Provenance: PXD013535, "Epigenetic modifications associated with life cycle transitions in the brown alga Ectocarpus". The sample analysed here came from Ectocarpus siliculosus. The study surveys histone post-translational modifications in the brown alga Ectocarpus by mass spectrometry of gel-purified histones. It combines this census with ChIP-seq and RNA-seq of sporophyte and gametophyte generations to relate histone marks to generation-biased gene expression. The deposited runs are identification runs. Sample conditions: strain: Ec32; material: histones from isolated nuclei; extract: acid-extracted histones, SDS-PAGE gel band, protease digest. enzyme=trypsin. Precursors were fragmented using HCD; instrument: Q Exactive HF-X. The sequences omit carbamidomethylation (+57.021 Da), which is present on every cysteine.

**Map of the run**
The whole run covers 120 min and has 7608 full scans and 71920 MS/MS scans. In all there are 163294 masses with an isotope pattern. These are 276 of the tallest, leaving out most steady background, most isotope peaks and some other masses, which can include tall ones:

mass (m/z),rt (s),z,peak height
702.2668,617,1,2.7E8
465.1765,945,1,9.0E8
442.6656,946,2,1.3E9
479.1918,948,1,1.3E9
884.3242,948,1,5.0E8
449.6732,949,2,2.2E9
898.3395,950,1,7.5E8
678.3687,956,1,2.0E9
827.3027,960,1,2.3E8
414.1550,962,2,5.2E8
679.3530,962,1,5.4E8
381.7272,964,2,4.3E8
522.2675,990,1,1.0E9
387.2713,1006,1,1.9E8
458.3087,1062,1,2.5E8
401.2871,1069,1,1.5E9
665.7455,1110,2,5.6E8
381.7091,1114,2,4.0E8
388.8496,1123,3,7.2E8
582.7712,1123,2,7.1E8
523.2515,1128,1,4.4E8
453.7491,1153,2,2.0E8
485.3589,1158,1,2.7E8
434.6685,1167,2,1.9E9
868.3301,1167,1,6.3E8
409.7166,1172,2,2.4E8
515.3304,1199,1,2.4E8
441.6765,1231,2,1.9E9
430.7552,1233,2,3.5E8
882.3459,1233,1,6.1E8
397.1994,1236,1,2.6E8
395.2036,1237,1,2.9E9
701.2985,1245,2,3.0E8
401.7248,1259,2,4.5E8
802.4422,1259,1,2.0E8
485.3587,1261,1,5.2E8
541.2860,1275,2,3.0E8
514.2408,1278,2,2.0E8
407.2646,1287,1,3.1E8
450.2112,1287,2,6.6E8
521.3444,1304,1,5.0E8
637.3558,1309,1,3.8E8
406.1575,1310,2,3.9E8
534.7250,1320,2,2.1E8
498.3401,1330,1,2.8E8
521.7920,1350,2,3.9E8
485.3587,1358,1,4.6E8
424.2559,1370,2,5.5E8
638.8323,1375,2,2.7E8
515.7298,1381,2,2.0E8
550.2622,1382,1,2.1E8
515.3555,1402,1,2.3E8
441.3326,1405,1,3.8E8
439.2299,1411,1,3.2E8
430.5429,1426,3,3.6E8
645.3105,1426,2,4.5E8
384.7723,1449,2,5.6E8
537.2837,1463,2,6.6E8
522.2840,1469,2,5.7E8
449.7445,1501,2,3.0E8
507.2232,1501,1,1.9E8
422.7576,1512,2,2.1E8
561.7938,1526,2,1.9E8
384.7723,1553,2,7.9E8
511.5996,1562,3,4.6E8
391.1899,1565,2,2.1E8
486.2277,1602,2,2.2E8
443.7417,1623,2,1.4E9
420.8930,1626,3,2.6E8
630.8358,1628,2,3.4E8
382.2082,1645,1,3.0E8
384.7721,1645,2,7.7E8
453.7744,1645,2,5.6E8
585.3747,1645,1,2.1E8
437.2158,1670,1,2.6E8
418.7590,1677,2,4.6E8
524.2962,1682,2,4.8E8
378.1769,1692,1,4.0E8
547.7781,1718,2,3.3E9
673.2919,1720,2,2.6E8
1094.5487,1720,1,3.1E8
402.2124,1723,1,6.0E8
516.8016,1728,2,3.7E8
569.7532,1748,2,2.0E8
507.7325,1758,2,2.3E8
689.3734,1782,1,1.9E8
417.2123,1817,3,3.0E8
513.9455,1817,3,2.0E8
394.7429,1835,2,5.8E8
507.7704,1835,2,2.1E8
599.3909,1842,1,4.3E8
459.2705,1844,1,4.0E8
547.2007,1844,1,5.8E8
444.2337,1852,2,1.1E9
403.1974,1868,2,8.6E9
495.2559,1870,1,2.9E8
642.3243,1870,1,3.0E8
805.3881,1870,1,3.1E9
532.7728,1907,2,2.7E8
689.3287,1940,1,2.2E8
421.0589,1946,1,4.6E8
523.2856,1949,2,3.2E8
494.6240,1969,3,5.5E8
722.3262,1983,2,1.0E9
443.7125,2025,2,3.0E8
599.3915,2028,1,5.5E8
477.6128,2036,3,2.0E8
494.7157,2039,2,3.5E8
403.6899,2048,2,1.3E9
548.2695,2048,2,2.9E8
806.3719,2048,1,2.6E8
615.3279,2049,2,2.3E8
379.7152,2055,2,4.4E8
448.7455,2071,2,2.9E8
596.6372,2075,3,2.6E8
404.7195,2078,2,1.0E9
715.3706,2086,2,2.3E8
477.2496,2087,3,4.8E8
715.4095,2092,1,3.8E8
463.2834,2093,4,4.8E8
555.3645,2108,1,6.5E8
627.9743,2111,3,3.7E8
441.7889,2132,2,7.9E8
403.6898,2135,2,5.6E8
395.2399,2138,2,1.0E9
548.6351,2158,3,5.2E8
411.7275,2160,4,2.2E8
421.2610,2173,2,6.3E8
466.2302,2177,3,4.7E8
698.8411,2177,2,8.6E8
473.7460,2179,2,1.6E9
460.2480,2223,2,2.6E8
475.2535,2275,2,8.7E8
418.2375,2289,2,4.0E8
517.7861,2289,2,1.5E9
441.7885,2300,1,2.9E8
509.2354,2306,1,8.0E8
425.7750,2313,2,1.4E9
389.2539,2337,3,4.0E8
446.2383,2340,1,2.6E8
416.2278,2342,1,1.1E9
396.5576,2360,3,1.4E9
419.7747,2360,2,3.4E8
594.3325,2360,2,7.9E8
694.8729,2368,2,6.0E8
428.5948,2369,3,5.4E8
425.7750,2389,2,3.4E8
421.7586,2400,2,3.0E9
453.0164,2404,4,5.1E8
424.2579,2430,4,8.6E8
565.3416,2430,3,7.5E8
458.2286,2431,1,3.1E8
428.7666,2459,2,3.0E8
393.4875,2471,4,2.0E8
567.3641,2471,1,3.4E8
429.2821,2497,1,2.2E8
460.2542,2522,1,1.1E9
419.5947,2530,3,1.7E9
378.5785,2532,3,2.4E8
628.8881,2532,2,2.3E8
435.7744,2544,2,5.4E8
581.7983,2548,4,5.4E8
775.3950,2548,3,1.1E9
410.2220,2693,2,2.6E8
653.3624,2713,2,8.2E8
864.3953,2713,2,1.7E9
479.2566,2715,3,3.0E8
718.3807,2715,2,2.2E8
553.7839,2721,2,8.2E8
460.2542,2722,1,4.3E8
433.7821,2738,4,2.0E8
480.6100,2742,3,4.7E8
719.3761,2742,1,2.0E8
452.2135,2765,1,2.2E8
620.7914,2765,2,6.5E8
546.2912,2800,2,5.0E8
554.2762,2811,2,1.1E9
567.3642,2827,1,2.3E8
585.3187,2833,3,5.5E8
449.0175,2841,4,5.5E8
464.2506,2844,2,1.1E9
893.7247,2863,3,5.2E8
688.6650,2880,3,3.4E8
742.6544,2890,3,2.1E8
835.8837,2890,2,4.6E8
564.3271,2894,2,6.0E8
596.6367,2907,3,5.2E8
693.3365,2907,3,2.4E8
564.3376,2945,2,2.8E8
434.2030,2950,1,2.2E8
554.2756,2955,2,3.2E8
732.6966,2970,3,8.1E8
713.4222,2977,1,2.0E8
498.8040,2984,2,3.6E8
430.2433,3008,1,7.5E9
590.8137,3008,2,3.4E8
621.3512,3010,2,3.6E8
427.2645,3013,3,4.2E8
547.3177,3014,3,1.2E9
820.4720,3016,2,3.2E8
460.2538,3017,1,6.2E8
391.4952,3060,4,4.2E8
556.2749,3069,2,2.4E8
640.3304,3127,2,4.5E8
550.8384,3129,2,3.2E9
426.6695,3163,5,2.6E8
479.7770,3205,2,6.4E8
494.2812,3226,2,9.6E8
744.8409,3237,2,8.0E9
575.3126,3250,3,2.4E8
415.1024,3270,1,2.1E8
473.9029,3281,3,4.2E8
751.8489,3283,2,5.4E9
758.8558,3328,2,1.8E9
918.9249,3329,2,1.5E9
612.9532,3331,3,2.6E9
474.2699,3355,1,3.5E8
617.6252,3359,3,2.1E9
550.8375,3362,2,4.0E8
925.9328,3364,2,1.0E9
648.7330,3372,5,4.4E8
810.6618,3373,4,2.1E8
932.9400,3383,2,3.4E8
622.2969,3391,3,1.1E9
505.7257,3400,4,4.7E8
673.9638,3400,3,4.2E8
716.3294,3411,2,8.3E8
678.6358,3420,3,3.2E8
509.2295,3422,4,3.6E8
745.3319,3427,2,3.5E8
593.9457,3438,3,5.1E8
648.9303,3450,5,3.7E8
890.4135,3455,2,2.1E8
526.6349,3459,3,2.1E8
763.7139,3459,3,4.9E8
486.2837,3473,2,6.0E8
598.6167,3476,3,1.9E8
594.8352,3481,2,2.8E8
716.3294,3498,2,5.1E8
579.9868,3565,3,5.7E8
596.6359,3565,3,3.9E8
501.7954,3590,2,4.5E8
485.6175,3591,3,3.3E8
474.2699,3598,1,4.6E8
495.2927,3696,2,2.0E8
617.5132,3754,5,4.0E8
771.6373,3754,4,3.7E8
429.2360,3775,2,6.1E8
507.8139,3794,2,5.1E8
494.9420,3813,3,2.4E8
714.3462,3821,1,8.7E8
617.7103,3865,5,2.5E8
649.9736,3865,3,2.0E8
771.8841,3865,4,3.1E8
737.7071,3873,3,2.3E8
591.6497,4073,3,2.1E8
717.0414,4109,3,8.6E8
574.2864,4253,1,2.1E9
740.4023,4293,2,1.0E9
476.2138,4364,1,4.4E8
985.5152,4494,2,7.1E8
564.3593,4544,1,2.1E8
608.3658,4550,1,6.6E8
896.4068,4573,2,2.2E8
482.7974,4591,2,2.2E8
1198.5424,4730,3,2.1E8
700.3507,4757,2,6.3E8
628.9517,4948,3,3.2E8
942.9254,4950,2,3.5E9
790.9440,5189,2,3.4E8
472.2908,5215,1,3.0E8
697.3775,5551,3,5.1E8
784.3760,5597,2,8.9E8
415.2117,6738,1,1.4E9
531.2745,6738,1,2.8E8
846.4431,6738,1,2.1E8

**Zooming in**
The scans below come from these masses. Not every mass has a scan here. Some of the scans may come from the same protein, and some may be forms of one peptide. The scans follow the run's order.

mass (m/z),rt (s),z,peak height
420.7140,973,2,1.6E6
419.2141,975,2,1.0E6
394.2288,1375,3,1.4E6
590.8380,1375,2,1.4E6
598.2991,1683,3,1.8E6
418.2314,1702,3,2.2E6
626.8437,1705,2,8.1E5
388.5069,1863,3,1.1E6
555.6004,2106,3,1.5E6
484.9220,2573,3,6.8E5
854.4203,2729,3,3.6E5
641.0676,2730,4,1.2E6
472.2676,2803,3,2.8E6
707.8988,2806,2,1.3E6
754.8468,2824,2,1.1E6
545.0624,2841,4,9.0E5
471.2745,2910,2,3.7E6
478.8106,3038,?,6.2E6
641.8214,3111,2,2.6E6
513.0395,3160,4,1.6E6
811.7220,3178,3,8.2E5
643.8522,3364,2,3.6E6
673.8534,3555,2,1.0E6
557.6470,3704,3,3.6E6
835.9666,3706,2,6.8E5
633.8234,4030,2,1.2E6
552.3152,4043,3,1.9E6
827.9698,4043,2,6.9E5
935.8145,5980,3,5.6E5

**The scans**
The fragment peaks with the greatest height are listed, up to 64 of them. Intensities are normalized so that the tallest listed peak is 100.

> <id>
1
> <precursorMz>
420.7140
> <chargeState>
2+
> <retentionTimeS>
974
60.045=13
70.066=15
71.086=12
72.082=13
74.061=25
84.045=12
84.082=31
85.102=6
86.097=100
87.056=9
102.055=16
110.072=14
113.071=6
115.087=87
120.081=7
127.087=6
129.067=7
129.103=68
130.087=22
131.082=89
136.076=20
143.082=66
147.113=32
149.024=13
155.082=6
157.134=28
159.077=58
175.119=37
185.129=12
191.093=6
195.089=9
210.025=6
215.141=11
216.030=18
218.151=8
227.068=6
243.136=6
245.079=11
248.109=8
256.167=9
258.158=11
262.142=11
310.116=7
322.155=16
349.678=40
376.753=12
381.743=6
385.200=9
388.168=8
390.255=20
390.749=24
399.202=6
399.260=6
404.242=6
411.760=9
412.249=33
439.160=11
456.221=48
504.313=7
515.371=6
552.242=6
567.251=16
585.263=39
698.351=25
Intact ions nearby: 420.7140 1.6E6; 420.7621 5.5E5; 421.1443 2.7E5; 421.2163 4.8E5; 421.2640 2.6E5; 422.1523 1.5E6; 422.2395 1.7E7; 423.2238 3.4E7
Fragment annotation:
147.11,y1 +K
262.14,y2 +D
399.20,y3 +H
456.22,y4 +G
585.26,y5 +E
698.35,y6 +L
349.68,y6++
385.20,y7++ +A
143.08,b2 +AA
256.17,b3 +L
129.10,y1-H2O
130.09,y1-NH3
567.25,y5-H2O
115.09,a2
157.13,internal AL-CO
185.13,internal AL
195.09,internal GH
215.14,internal LE-CO
243.14,internal LE
310.12,internal GHD
439.16,internal EGHD
84.05,immonium E-H2O
84.08,immonium K-NH3
86.10,immonium L/I
102.06,immonium E
110.07,immonium H
Suggested sequence: AALEGHDK, probability 99%
From: Uncharacterized protein (Esi_0006_0221, D8LQP1)

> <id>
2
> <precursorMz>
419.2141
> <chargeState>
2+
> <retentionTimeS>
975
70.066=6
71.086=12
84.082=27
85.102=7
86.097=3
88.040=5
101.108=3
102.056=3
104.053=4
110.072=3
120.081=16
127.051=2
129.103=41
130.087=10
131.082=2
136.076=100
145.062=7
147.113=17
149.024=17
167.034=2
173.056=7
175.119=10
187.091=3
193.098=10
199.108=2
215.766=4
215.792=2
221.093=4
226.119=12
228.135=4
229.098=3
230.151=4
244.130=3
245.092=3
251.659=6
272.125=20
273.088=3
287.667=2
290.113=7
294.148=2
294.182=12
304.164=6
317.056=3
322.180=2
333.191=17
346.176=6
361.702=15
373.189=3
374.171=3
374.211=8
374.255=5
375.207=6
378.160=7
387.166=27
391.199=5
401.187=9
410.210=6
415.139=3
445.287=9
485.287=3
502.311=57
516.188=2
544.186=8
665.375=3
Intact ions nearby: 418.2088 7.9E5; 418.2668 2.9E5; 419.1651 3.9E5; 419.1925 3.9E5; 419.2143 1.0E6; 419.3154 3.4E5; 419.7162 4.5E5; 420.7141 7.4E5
Fragment annotation:
147.11,y1 +K
374.26,y3 +AR
445.29,y4 +A
502.31,y5 +G
251.66,y5++
665.38,y6 +Y
333.19,y6++
361.70,y7++ +G
173.06,b2 +DG
129.10,y1-H2O
130.09,y1-NH3
485.29,y5-NH3
88.04,a1
145.06,a2
410.21,precursor-H2O++
193.10,internal GY-CO
221.09,internal GY
84.08,immonium K-NH3
101.11,immonium K
136.08,immonium Y
Suggested sequence: DGYGAARK, probability 99%
From: Uncharacterized protein (Esi_0006_0221, D8LQP1)

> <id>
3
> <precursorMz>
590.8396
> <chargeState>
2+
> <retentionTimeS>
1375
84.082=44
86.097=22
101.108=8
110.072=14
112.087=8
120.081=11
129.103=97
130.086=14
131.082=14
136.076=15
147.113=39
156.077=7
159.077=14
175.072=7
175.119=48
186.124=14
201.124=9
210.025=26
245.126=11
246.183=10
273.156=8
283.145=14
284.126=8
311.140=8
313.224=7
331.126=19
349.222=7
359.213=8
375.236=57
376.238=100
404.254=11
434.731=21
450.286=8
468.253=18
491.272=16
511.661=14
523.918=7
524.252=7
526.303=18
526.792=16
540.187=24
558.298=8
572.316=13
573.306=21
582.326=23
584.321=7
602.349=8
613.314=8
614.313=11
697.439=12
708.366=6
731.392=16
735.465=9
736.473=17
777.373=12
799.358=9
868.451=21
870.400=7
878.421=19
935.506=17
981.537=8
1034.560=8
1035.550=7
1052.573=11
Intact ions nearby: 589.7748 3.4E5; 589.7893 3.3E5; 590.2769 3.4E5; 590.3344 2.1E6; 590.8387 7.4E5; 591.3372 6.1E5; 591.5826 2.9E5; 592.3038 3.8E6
Fragment annotation:
147.11,y1 +K
246.18,y2 +V
602.35,y5 +EIN
731.39,y6 +E
868.45,y7 +H
434.73,y7++
981.54,y8 +L
491.27,y8++
1052.57,y9 +A
526.79,y9++
313.22,b3 +KAL
450.29,b4 +H
708.37,b6 +EE
935.51,b8 +IN
468.25,b8++
1034.56,b9 +V
129.10,y1-H2O
130.09,y1-NH3
1035.55,y9-NH3
101.11,a1
582.33,precursor-NH3++
84.08,immonium K-NH3
86.10,immonium L/I
110.07,immonium H
Suggested sequence: KALHEEINVK, probability 99%
From: Uncharacterized protein (Esi_0006_0221, D8LQP1)

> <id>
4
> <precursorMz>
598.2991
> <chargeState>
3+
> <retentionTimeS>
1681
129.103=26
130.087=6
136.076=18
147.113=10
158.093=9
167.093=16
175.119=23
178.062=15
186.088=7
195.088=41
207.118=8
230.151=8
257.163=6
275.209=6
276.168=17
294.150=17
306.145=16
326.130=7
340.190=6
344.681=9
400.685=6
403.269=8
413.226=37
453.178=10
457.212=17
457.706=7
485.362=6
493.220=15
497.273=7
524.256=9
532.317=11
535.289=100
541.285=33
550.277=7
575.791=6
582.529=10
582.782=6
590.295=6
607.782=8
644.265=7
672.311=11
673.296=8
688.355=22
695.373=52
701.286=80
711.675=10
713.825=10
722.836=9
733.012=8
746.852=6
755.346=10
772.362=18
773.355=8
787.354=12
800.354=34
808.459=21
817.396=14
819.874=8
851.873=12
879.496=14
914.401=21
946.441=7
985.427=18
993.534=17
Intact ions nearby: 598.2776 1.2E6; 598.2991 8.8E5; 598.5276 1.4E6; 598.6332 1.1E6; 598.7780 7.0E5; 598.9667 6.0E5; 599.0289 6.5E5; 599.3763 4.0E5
Fragment annotation:
147.11,y1 +K
275.21,y2 +K
403.27,y3 +Q
532.32,y4 +E
695.37,y5 +Y
808.46,y6 +L
879.50,y7 +A
993.53,y8 +N
497.27,y8++
644.27,b6
701.29,b7 +G
800.35,b8 +V
400.69,b8++
914.40,b9 +N
457.71,b9++
985.43,b10 +A
493.22,b10++
129.10,y1-H2O
130.09,y1-NH3
688.36,y13-NH3++
673.30,a7
772.36,a8
136.08,immonium Y
Suggested sequence: RDEEGGGVNALYEQKK, probability 99%
From: Uncharacterized protein (Esi_0006_0221, D8LQP1)

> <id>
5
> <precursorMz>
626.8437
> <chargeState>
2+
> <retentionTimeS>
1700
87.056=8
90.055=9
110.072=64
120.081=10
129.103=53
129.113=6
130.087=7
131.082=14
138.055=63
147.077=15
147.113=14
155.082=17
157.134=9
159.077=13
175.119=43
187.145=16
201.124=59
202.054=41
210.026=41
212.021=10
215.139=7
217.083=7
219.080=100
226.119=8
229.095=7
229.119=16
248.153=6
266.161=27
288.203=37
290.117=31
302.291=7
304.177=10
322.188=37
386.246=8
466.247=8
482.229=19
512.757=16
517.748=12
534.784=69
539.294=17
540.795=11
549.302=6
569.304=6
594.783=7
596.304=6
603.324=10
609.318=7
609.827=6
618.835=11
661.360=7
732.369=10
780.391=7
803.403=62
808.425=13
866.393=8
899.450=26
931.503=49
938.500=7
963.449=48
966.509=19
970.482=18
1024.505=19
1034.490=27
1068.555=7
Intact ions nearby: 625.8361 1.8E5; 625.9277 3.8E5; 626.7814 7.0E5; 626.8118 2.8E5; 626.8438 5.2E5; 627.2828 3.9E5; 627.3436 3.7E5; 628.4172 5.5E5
Fragment annotation:
175.12,y1 +R
603.32,y4 +WLE
732.37,y5 +E
803.40,y6 +A
931.50,y7 +K
466.25,y7++
1068.56,y8 +H
534.78,y8++
322.19,b3 +ALH
304.18,b3-H2O
157.13,a2
110.07,immonium H
129.11,immonium R
Suggested sequence: ALHKAEWLER, probability 99%
From: Uncharacterized protein (Esi_0006_0221, D8LQP1)

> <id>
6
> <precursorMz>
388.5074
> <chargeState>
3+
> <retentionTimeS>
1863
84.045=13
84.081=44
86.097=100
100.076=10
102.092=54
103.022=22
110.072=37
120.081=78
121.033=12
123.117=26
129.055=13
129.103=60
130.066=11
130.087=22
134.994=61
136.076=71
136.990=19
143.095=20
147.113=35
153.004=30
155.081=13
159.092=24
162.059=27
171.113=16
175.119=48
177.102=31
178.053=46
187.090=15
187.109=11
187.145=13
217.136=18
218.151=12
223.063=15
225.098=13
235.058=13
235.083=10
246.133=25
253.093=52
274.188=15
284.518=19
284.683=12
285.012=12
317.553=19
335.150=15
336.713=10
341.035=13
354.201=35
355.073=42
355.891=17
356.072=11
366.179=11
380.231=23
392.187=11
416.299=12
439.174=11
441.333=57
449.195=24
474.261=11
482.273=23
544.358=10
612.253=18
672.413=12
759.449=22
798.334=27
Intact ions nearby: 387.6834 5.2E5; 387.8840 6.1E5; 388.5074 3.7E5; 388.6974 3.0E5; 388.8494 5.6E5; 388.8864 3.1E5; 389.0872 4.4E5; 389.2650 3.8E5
Fragment annotation:
175.12,y1 +R
335.15,y2 +C
449.20,y3 +N
225.10,y3++
612.25,y4 +Y
798.33,y5 +W
366.18,b3 +LDH
439.17,internal DHW
86.10,immonium L/I
110.07,immonium H
136.08,immonium Y
159.09,immonium W
Suggested sequence: LDHWYNCR, probability 99%
From: Uncharacterized protein (Esi_0006_0221, D8LQP1)

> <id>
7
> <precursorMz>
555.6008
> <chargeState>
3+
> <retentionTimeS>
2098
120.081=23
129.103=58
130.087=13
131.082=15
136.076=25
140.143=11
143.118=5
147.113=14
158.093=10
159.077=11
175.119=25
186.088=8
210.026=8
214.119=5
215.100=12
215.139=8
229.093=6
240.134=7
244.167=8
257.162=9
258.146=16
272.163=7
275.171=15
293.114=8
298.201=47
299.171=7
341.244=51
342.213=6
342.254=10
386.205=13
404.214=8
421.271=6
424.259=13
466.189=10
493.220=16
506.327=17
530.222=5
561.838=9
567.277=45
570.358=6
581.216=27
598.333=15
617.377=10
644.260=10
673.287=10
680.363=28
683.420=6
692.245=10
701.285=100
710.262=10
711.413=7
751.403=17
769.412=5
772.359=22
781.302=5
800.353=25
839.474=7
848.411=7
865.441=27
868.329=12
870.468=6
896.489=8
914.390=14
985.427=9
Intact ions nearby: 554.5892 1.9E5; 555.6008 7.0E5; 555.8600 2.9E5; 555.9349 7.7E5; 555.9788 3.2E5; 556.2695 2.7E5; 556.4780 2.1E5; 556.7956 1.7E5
Relative to scan 4, this peptide measures about 128.09 Da lighter. The peaks in common include that scan's b6, b7, b8, b9, b10, b10++ and y1. Shifted by that mass: scan 4's y3 to 275.17 (y2 here), y4 to 404.21 (y3 here), y5 to 567.28 (y4 here), y6 to 680.36 (y5 here), y7 to 751.40 (y6 here).
Fragment annotation:
147.11,y1 +K
275.17,y2 +Q
404.21,y3 +E
567.28,y4 +Y
680.36,y5 +L
751.40,y6 +A
865.44,y7 +N
530.22,b4
644.26,b6 +GG
701.29,b7 +G
800.35,b8 +V
914.39,b9 +N
985.43,b10 +A
493.22,b10++
129.10,y1-H2O
130.09,y1-NH3
257.16,y2-H2O
258.15,y2-NH3
386.21,y3-H2O
848.41,y7-NH3
673.29,a7
772.36,a8
158.09,internal NA-CO
186.09,internal NA
214.12,internal VN
293.11,internal YE
299.17,internal NAL
136.08,immonium Y
Suggested sequence: RDEEGGGVNALYEQK, probability 99%
From: Uncharacterized protein (Esi_0006_0221, D8LQP1)

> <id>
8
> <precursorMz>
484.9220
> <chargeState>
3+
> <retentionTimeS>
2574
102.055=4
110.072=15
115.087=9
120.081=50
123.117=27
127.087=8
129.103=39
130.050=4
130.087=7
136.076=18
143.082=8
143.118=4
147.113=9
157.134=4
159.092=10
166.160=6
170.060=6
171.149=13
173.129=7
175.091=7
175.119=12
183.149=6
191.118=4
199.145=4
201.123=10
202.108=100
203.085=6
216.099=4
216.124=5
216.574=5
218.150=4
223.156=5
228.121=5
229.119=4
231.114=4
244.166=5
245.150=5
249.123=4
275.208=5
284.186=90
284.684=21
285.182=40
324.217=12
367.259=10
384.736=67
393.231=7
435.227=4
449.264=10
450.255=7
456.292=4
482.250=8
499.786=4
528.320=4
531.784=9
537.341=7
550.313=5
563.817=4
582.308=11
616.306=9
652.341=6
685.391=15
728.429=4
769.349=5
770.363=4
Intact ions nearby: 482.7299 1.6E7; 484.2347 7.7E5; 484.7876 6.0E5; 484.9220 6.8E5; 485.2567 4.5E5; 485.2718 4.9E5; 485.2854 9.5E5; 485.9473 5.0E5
Fragment annotation:
175.12,y1 +R
482.25,y8++
531.78,y9++ +V
582.31,y10++ +T
143.08,b2 +AA
450.26,y8-CH4SO++
499.79,y9-CH4SO++
550.31,y10-CH4SO++
115.09,a2
102.06,immonium E
120.08,immonium F
Suggested sequence: AAFTVLEEM(+15.99)GAK(+14.02)R, probability 90%
From: Uncharacterized protein (Esi_0006_0221, D8LQP1)

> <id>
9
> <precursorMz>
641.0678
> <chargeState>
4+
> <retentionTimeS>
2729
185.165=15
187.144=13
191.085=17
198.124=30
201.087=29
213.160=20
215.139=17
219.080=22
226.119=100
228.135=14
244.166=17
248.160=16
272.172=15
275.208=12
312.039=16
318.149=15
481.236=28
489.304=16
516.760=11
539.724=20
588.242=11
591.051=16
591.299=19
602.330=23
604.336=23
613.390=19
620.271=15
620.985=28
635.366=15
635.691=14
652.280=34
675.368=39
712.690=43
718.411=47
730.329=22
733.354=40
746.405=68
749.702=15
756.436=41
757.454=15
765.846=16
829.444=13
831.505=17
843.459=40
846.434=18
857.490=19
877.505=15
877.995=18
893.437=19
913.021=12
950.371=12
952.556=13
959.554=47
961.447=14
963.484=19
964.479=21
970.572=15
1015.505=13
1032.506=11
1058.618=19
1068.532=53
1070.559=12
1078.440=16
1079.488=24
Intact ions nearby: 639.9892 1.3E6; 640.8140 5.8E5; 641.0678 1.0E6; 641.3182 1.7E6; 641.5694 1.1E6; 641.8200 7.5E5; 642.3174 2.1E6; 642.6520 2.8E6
Fragment annotation:
275.21,y2 +KK
718.41,y6
959.55,y9 +GAI
1058.62,y10 +V
1068.53,y19++
712.69,y19+++
591.05,y21++++ +PQ
201.09,b2 +AE
620.27,b6-H2O
591.30,y21++++ iso1
Suggested sequence: AEPQPDNDEHELQVGAINESIKK, probability 90%
From: Uncharacterized protein (Esi_0006_0221, D8LQP1)

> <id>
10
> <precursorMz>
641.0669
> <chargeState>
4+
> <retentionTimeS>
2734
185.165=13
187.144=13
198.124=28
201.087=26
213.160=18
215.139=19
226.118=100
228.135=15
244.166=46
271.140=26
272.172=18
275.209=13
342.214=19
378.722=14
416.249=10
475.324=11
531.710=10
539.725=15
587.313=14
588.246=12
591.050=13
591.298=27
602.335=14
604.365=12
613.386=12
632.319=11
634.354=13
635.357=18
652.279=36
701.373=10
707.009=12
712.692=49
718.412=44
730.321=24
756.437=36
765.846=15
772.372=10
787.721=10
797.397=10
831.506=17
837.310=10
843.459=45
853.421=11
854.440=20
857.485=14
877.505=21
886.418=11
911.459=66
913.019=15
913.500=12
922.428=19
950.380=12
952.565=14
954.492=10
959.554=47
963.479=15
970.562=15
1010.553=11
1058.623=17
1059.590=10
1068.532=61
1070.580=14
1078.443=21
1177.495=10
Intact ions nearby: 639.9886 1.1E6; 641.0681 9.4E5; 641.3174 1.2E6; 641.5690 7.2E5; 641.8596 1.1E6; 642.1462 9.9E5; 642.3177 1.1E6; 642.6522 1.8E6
The same precursor as scan 9 and at about the same time. Recurring here: that scan's b2, y2, y6, y9, y10, y19++, y19+++ and y21++++.
Fragment annotation:
275.21,y2 +KK
475.32,y4 +SI
604.37,y5 +E
718.41,y6 +N
416.25,y7++ +I
959.55,y9 +GA
1058.62,y10 +V
1068.53,y19++
712.69,y19+++
787.72,y21+++ +PQ
591.05,y21++++
201.09,b2 +AE
922.43,b17++
228.14,internal VGA
591.30,y21++++ iso1
Suggested sequence: AEPQPDNDEHELQVGAINESIKK, probability 90%
From: Uncharacterized protein (Esi_0006_0221, D8LQP1)

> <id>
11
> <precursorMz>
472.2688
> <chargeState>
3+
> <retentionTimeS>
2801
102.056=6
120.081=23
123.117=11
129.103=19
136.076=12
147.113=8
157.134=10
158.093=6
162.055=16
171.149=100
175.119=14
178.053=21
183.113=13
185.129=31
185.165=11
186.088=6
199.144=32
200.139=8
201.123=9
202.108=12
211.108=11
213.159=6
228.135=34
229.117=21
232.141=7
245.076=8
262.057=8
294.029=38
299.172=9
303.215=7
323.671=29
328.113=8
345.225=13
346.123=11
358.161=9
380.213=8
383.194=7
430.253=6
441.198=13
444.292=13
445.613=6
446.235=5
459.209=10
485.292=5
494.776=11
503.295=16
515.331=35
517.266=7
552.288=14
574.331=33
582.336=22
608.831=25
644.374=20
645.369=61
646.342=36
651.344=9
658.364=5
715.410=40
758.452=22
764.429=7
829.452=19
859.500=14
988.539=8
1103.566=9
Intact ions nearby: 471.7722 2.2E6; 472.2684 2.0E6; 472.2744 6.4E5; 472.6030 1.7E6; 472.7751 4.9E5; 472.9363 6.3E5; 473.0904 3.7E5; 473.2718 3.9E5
Fragment annotation:
147.11,y1 +K
303.22,y2 +R
503.30,y4 +AE
574.33,y5 +A
645.37,y6 +A
758.45,y7 +L
859.50,y8 +T
430.25,y8++
988.54,y9 +E
494.78,y9++
1103.57,y10 +D
552.29,y10++
608.83,y11++ +L
658.36,y12++ +V
199.14,b2 +VV
129.10,y1-H2O
171.15,a2
328.11,internal DET-H2O
346.12,internal DET
358.16,internal LDE
459.21,internal LDET
102.06,immonium E
Suggested sequence: VVLDETLAAAERK, probability 99%
From: Uncharacterized protein (Esi_0083_0066, D7G7I3)
Apparently also in the isolation window: INAEAVLGR, 2+, precursor 471.77. Ions: y1 175.12, b2 228.14, y2 232.14, b3 299.17, y3 345.23, y4 444.29, y5 515.33, y6 644.37, y7 715.41, y8 829.45

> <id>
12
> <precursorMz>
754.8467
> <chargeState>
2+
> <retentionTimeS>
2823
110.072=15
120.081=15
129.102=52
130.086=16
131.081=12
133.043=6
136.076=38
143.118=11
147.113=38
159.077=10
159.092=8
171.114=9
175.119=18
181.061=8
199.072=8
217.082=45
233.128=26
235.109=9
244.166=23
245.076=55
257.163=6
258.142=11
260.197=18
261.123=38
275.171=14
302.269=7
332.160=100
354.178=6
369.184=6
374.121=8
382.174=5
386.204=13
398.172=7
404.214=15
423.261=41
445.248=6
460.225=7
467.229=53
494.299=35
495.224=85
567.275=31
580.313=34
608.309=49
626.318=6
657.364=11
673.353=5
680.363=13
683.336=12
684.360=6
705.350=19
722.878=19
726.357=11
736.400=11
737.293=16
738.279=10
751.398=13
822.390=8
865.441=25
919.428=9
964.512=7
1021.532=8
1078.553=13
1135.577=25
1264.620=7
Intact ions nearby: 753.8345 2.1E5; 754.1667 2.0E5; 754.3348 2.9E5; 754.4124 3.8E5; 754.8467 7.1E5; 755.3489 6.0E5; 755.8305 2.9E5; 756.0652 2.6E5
Compared with scan 7, this peptide measures about 156.10 Da lighter. The peaks in common include that scan's y1, y2, y3, y4, y5, y6 and y7. Moved by the same mass: that scan's b4 to 374.12 (b3 here).
Fragment annotation:
147.11,y1 +K
275.17,y2 +Q
404.21,y3 +E
567.28,y4 +Y
680.36,y5 +L
751.40,y6 +A
865.44,y7 +N
964.51,y8 +V
1021.53,y9 +G
1078.55,y10 +G
1135.58,y11 +G
1264.62,y12 +E
245.08,b2 +DE
374.12,b3 +E
129.10,y1-H2O
130.09,y1-NH3
257.16,y2-H2O
258.14,y2-NH3
386.20,y3-H2O
217.08,a2
136.08,immonium Y
Suggested sequence: DEEGGGVNALYEQK, probability 99%
From: Uncharacterized protein (Esi_0006_0221, D8LQP1)

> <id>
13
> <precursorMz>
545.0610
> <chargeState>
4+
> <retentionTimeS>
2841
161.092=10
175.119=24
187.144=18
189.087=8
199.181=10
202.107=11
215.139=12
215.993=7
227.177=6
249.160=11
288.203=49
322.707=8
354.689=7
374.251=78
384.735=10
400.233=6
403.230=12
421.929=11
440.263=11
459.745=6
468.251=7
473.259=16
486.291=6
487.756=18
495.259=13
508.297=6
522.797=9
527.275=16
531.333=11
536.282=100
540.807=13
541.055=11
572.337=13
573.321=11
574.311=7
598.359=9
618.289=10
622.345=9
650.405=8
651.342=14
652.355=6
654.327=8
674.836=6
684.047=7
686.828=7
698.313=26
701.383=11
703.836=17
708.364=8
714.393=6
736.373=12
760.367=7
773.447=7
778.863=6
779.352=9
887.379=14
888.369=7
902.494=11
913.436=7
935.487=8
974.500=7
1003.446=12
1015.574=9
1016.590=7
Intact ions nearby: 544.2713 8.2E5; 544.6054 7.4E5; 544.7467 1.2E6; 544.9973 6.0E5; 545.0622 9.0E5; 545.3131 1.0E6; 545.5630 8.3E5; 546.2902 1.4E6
Relative to scan 3, this peptide measures about 996.55 Da heavier. Recurring here: scan 3's b6, b8 and b8++.
Fragment annotation:
175.12,y1 +R
288.20,y2 +L
403.23,y3 +D
531.33,y4 +K
322.71,y5++ +I
773.45,y6 +E
902.49,y7 +E
1015.57,y8 +I
508.30,y8++
572.34,y9++ +K
622.35,y15+++
708.36,b6
354.69,b6++
935.49,b8 +IN
468.25,b8++
459.75,b8-NH3++
573.32,b10-NH3++
540.81,precursor-NH3++++
541.06,precursor-NH3++++ iso1
Suggested sequence: KALHEEINVKIEEIKDLR, probability 99%
From: Uncharacterized protein (Esi_0006_0221, D8LQP1)

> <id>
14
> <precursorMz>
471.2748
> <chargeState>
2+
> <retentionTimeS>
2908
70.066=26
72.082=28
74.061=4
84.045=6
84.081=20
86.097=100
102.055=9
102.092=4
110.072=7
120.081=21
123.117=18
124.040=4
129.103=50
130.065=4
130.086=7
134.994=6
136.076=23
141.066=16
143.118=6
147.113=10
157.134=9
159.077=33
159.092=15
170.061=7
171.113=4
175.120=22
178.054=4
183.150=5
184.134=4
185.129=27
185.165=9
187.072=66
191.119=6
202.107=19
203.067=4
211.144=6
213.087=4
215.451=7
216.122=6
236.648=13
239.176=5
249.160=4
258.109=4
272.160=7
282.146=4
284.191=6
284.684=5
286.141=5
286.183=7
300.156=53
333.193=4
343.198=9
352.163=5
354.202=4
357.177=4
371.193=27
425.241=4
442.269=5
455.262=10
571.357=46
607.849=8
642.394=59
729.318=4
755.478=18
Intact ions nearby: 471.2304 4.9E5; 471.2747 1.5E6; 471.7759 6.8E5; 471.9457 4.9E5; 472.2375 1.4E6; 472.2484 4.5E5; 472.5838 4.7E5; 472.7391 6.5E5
Fragment annotation:
175.12,y1 +R
236.65,y4++ +PLS
571.36,y5 +V
286.18,y5++
642.39,y6 +A
755.48,y7 +L
187.07,b2 +GE
300.16,b3 +L
371.19,b4 +A
455.26,y4-NH3
282.15,b3-H2O
159.08,a2
272.16,a3
343.20,a4
143.12,internal AV-CO
157.13,internal LA-CO
171.11,internal AV
183.15,internal PL-CO
185.13,internal LA
211.14,internal PL
70.07,immonium P
72.08,immonium V
84.05,immonium E-H2O
86.10,immonium L/I
102.06,immonium E
Suggested sequence: GELAVPLSR, probability 98%
From: Uncharacterized protein (Esi_0083_0066, D7G7I3)

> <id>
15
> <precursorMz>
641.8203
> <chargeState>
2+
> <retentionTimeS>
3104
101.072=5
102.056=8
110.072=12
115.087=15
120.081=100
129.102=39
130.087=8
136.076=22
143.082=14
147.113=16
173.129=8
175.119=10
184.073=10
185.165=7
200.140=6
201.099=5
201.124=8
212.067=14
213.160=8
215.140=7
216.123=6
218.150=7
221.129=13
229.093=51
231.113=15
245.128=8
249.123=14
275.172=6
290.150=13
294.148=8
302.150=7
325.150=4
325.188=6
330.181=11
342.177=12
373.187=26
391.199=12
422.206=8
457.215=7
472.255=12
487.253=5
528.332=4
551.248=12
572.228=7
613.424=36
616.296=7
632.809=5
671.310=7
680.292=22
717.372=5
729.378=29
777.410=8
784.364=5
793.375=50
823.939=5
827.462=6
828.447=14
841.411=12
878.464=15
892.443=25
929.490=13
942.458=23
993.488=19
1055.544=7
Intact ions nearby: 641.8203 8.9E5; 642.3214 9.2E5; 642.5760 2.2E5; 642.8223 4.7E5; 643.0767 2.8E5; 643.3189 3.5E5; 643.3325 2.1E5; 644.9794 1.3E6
Fragment annotation:
147.11,y1 +K
218.15,y2 +A
275.17,y3 +G
422.21,y4 +M(+15.99)
551.25,y5 +E
680.29,y6 +E
793.38,y7 +L
892.44,y8 +V
993.49,y9 +T
143.08,b2 +AA
290.15,b3 +F
391.20,b4 +T
129.10,y1-H2O
130.09,y1-NH3
200.14,y2-H2O
201.12,y2-NH3
487.25,y5-CH4SO
616.30,y6-CH4SO
729.38,y7-CH4SO
828.45,y8-CH4SO
929.49,y9-CH4SO
373.19,b4-H2O
472.26,b5-H2O
115.09,a2
632.81,precursor-H2O++
185.17,internal VL-CO
213.16,internal VL
221.13,internal FT-CO
231.11,internal FT-H2O
249.12,internal FT
102.06,immonium E
120.08,immonium F
Suggested sequence: AAFTVLEEM(+15.99)GAK, probability 99%
From: Uncharacterized protein (Esi_0006_0221, D8LQP1)
Apparently also in the isolation window: NNITGLVDYM(+15.99)K, 2+, precursor 642.32. Ions: b2 229.09, y2 294.15, b3 342.18, y3 457.22, y5 671.31, y7 841.41, y8 942.46, y9 1055.54

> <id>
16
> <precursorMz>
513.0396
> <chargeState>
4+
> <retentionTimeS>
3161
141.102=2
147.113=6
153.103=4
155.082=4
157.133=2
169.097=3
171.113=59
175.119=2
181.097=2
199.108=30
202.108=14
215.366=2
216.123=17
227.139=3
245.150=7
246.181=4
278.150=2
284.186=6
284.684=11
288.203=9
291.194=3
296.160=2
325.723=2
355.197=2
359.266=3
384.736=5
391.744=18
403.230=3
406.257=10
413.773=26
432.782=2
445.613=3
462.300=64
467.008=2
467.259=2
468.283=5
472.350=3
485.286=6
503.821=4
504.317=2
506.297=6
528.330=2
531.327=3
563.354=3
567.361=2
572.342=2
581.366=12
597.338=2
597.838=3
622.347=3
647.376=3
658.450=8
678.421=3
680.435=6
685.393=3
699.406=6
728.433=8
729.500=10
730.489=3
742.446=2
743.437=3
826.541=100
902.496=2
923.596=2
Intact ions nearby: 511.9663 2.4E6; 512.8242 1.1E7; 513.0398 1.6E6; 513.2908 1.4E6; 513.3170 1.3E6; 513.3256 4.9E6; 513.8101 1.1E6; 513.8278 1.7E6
Against scan 13, this peptide measures about 128.09 Da lighter. The peaks in common include scan 13's y1, y2, y3, y4, y7, y9++ and y15+++.
Fragment annotation:
175.12,y1 +R
288.20,y2 +L
403.23,y3 +D
531.33,y4 +K
902.50,y7 +EEI
572.34,y9++ +KI
622.35,y15+++
467.01,y15++++
157.13,a2
467.26,y15++++ iso1
Suggested sequence: ALHEEINVKIEEIKDLR, probability 90%
From: Uncharacterized protein (Esi_0006_0221, D8LQP1)
Apparently also in the isolation window: TPPASVLLVK, 2+, precursor 512.82. Ions: y1 147.11, b2 199.11, y2 246.18, b3 296.16, y3 359.27, y4 472.35, y6 658.45, y8 826.54, y9 923.60

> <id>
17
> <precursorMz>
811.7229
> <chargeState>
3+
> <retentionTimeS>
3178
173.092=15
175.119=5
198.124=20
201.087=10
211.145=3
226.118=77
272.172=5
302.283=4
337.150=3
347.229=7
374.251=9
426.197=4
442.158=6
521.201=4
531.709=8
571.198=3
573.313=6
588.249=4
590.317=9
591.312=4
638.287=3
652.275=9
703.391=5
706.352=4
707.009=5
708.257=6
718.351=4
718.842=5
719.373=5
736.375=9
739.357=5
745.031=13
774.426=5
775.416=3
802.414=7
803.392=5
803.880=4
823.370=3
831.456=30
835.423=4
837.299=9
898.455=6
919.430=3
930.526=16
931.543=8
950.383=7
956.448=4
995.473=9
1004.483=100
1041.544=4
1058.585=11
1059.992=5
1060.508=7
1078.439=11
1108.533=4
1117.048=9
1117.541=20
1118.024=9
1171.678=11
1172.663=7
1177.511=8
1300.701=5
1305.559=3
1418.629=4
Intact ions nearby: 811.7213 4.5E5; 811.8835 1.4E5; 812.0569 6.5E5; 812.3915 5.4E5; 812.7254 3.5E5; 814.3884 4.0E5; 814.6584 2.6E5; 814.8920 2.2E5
Relative to scan 10, this peptide measures about 128.09 Da lighter. Recurring here: scan 10's b2. Moved by the same mass, divided by the ion's charge: that scan's y4 to 347.23 (y3 here), y6 to 590.32 (y5 here), y9 to 831.46 (y8 here), y10 to 930.53 (y9 here), y19++ to 1004.48 (y18++ here).
Fragment annotation:
347.23,y3 +SIK
590.32,y5 +NE
703.39,y6 +I
774.43,y7 +A
831.46,y8 +G
930.53,y9 +V
1058.59,y10 +Q
1171.68,y11 +L
1300.70,y12 +E
898.46,y16++
1004.48,y18++ +PD
1117.05,y20++ +PQ
745.03,y20+++
201.09,b2 +AE
426.20,b4 +PQ
638.29,b6 +PD
1041.54,y10-NH3
995.47,y18-H2O++
1059.99,y19-NH3++
1108.53,y20-NH3++
173.09,a2
198.12,internal PQ-CO
226.12,internal PQ
442.16,internal PDND
571.20,internal PDNDE
708.26,internal PDNDEH
1117.54,y20++ iso1
Suggested sequence: AEPQPDNDEHELQVGAINESIK, probability 99%
From: Uncharacterized protein (Esi_0006_0221, D8LQP1)

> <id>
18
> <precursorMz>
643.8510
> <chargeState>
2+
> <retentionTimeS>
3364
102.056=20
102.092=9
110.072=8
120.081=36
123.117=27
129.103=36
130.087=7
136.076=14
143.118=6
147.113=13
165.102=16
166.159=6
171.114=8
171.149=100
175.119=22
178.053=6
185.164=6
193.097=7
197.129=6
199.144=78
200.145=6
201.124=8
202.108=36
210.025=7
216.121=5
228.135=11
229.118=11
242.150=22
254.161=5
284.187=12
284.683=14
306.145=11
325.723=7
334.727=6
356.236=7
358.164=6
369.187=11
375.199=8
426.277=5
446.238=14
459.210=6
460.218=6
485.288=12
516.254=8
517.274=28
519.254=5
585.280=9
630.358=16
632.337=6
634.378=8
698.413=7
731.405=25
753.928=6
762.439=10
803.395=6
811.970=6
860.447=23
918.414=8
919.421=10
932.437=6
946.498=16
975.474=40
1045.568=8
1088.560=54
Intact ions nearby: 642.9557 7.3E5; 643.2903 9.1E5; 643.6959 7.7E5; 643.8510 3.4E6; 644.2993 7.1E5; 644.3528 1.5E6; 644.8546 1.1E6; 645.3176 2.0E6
Relative to scan 11, the neutral mass is about 128.10 Da lighter. Shared peaks include that scan's b2. Moved by the same mass: scan 11's y2 to 175.12 (y1 here), y4 to 375.20 (y3 here), y5 to 446.24 (y4 here), y6 to 517.27 (y5 here), y7 to 630.36 (y6 here).
Fragment annotation:
175.12,y1 +R
375.20,y3 +AE
446.24,y4 +A
517.27,y5 +A
630.36,y6 +L
731.41,y7 +T
860.45,y8 +E
975.47,y9 +D
1088.56,y10 +L
199.14,b2 +VV
171.15,a2
201.12,internal LD-CO
229.12,internal LD
358.16,internal LDE
459.21,internal LDET
102.06,immonium E
Suggested sequence: VVLDETLAAAER, probability 99%
From: Uncharacterized protein (Esi_0083_0066, D7G7I3)

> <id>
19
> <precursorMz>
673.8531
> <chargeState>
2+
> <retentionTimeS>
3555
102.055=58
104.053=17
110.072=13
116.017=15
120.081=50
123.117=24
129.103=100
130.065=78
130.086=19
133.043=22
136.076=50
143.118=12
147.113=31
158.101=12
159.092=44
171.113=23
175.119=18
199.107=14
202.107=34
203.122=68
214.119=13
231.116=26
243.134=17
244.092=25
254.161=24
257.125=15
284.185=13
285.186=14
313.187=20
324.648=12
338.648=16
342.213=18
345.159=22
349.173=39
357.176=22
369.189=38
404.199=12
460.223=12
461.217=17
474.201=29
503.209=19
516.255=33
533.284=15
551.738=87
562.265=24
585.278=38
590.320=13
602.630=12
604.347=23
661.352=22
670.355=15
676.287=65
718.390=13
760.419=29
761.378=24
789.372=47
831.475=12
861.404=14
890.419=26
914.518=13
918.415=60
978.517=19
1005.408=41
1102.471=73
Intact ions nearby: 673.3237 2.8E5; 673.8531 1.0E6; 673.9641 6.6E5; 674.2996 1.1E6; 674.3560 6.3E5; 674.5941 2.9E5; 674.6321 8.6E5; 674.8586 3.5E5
Fragment annotation:
349.17,y3 +KSD
590.32,y6 +AAV
661.35,y7 +A
760.42,y8 +V
231.12,b2 +MV
345.16,b3 +N
474.20,b4 +E
203.12,a2
102.06,immonium E
104.05,immonium M
Suggested sequence: MVNEIVAAAVKSD, probability 90%
From: Uncharacterized protein (Esi_0083_0066, D7G7I3)

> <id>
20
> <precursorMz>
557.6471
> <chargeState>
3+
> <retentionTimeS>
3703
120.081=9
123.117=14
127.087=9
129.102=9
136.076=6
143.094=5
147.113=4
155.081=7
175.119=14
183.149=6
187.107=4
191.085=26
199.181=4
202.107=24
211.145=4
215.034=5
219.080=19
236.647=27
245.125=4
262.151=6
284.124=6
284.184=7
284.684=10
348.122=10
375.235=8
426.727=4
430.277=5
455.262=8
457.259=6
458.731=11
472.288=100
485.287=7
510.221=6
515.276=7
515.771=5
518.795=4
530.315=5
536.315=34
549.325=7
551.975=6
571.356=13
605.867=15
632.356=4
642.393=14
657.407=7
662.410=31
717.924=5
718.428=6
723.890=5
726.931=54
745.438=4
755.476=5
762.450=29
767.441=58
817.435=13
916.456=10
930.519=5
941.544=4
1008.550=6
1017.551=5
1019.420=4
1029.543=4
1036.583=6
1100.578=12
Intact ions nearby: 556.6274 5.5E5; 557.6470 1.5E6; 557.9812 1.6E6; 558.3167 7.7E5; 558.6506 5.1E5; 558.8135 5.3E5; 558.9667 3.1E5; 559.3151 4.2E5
Compared with scan 14, the neutral mass is about 729.38 Da heavier. Recurring here: that scan's y1, y4++, y5, y6 and y7. Moved by the same mass: that scan's b2 to 916.46 (b8 here), b3 to 1029.54 (b9 here), b4 to 1100.58 (b10 here).
Fragment annotation:
175.12,y1 +R
262.15,y2 +S
375.24,y3 +L
472.29,y4 +P
236.65,y4++
571.36,y5 +V
642.39,y6 +A
755.48,y7 +L
941.54,y9 +GE
549.33,y10++ +R
605.87,y11++ +L
662.41,y12++ +L
726.93,y13++ +E
762.45,y14++ +A
219.08,b2 +M(+15.99)A
348.12,b3 +E
916.46,b8
458.73,b8++
1029.54,b9 +L
515.28,b9++
1100.58,b10 +A
245.13,y2-NH3
455.26,y4-NH3
717.92,y13-H2O++
155.08,b2-CH4SO
284.12,b3-CH4SO
1036.58,b10-CH4SO
191.09,a2
536.32,precursor-CH4SO+++
551.98,precursor-NH3+++
183.15,internal PL-CO
211.15,internal PL
718.43,y13-H2O++ iso1
Suggested sequence: M(+15.99)AELLRGELAVPLSR, probability 99%
From: Uncharacterized protein (Esi_0083_0066, D7G7I3)

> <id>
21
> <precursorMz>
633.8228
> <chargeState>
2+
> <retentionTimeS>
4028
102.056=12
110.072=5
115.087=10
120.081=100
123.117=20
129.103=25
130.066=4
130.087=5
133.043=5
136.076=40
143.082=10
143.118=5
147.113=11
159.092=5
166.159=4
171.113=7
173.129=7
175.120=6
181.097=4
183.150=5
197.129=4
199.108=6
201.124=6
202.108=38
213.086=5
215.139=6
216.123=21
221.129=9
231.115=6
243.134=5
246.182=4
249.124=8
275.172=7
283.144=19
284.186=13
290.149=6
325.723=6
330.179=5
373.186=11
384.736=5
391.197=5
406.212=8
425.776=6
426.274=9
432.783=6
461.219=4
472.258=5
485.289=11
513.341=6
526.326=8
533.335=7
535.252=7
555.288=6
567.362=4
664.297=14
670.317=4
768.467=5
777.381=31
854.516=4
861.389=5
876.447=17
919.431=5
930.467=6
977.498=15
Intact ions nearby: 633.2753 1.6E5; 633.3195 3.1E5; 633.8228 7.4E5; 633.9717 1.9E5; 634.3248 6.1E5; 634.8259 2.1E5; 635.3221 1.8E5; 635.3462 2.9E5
Against scan 15, this peptide measures about 15.99 Da lighter. The peaks in common include that scan's b2, b3, b4, y1 and y3. Shifted by that mass: that scan's y4 to 406.21, y5 to 535.25, y6 to 664.30, y7 to 777.38, y8 to 876.45.
Fragment annotation:
147.11,y1 +K
275.17,y3 +GA
406.21,y4 +M
535.25,y5 +E
664.30,y6 +E
777.38,y7 +L
876.45,y8 +V
977.50,y9 +T
143.08,b2 +AA
290.15,b3 +F
391.20,b4 +T
129.10,y1-H2O
130.09,y1-NH3
201.12,y2-NH3
373.19,b4-H2O
472.26,b5-H2O
115.09,a2
102.06,immonium E
120.08,immonium F
Suggested sequence: AAFTVLEEMGAK, probability 99%
From: Uncharacterized protein (Esi_0006_0221, D8LQP1)

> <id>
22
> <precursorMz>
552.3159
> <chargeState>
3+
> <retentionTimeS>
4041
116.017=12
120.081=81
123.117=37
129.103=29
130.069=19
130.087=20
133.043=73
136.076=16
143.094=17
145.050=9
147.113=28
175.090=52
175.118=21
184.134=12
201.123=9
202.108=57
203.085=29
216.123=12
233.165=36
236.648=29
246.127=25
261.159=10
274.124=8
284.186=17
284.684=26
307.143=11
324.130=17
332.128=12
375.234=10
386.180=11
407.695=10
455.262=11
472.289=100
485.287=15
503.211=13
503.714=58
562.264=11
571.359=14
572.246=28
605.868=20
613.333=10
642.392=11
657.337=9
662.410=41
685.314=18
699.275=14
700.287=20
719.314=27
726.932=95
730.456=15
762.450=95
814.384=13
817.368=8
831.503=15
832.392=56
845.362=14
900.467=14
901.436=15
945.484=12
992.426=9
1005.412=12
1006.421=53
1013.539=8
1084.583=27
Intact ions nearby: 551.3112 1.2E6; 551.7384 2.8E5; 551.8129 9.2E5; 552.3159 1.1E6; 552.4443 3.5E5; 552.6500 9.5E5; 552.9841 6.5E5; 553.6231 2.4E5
Relative to scan 20, this peptide measures about 15.99 Da lighter. Shared peaks include scan 20's y4, y4++, y5, y6, y11++, y12++, y13++ and y14++. Shifted by that mass: that scan's b2 to 203.09, b3 to 332.13, b8 to 900.47, b9 to 1013.54, b10 to 1084.58.
Fragment annotation:
175.12,y1 +R
375.23,y3 +LS
472.29,y4 +P
236.65,y4++
571.36,y5 +V
642.39,y6 +A
605.87,y11++
662.41,y12++ +L
726.93,y13++ +E
762.45,y14++ +A
203.09,b2 +MA
332.13,b3 +E
900.47,b8
1013.54,b9 +L
1084.58,b10 +A
455.26,y4-NH3
175.09,a2
Suggested sequence: MAELLRGELAVPLSR, probability 99%
From: Uncharacterized protein (Esi_0083_0066, D7G7I3)

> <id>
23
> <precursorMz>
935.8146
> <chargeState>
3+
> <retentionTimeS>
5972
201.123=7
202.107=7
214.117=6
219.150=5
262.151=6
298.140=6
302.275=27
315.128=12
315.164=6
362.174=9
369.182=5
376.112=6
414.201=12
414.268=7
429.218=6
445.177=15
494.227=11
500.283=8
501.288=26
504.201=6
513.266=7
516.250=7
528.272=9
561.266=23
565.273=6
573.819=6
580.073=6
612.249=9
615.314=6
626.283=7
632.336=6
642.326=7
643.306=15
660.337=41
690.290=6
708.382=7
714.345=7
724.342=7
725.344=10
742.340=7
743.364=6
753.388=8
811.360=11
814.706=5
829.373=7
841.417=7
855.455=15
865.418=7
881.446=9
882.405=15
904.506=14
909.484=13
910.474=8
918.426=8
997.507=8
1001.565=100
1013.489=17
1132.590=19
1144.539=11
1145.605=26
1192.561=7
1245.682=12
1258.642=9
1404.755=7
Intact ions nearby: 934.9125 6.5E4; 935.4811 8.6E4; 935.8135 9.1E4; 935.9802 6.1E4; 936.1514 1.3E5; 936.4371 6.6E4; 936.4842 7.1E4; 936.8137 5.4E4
Fragment annotation:
904.51,y8
1001.57,y9 +P
501.29,y9++
1132.59,y10 +M
1245.68,y11 +L
362.17,b3 +FVD
561.27,b5 +QA
660.34,b6 +V
642.33,b6-H2O
643.31,b6-NH3
219.15,a2
632.34,a6
315.13,internal DQA
445.18,internal PAM(+15.99)E
Suggested sequence: FVDQAVPAM(+15.99)EPSLSALMPPAYVDLVK at M+1, probability 90%
From: Uncharacterized protein (Esi_0083_0066, D7G7I3)

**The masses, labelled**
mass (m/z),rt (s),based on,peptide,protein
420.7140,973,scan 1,AALEGHDK,Uncharacterized protein (D8LQP1)
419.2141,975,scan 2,DGYGAARK,Uncharacterized protein (D8LQP1)
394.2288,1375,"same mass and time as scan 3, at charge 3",KALHEEINVK,Uncharacterized protein (D8LQP1)
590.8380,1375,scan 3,KALHEEINVK,Uncharacterized protein (D8LQP1)
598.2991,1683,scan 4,RDEEGGGVNALYEQKK,Uncharacterized protein (D8LQP1)
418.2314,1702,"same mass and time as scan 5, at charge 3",ALHKAEWLER,Uncharacterized protein (D8LQP1)
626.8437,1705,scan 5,ALHKAEWLER,Uncharacterized protein (D8LQP1)
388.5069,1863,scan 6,LDHWYNCR,Uncharacterized protein (D8LQP1)
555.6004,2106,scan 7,RDEEGGGVNALYEQK,Uncharacterized protein (D8LQP1)
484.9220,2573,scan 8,AAFTVLEEM(+15.99)GAK(+14.02)R,Uncharacterized protein (D8LQP1)
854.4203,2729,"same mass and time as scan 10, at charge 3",AEPQPDNDEHELQVGAINESIKK,Uncharacterized protein (D8LQP1)
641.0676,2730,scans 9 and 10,AEPQPDNDEHELQVGAINESIKK,Uncharacterized protein (D8LQP1)
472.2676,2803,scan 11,VVLDETLAAAERK,Uncharacterized protein (D7G7I3)
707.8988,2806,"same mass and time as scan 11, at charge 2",VVLDETLAAAERK,Uncharacterized protein (D7G7I3)
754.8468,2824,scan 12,DEEGGGVNALYEQK,Uncharacterized protein (D8LQP1)
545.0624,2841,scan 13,KALHEEINVKIEEIKDLR,Uncharacterized protein (D8LQP1)
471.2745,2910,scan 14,GELAVPLSR,Uncharacterized protein (D7G7I3)
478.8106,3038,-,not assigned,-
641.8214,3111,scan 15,AAFTVLEEM(+15.99)GAK,Uncharacterized protein (D8LQP1)
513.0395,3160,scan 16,ALHEEINVKIEEIKDLR,Uncharacterized protein (D8LQP1)
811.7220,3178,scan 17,AEPQPDNDEHELQVGAINESIK,Uncharacterized protein (D8LQP1)
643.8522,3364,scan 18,VVLDETLAAAER,Uncharacterized protein (D7G7I3)
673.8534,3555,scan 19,MVNEIVAAAVKSD,Uncharacterized protein (D7G7I3)
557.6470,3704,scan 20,M(+15.99)AELLRGELAVPLSR,Uncharacterized protein (D7G7I3)
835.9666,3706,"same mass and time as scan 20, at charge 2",M(+15.99)AELLRGELAVPLSR,Uncharacterized protein (D7G7I3)
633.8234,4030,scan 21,AAFTVLEEMGAK,Uncharacterized protein (D8LQP1)
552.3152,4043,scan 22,MAELLRGELAVPLSR,Uncharacterized protein (D7G7I3)
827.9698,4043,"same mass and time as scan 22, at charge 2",MAELLRGELAVPLSR,Uncharacterized protein (D7G7I3)
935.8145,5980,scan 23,FVDQAVPAM(+15.99)EPSLSALMPPAYVDLVK at M+1,Uncharacterized protein (D7G7I3)

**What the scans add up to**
- Scans 1, 2, 3, 4, 5, 6, 7, 8, 9, 10, 12, 13, 15, 16, 17 and 21: 14 peptides of Uncharacterized protein (Esi_0006_0221, D8LQP1). These scans cover residues 12-34, 93-100, 170-177, 195-239, 246-253 and 262-271 of its 617 residues.
- Scans 11, 14, 18, 19, 20, 22 and 23: 6 peptides of Uncharacterized protein (Esi_0083_0066, D7G7I3). These scans cover residues 72-110, 113-127 and 154-166 of its 166 residues.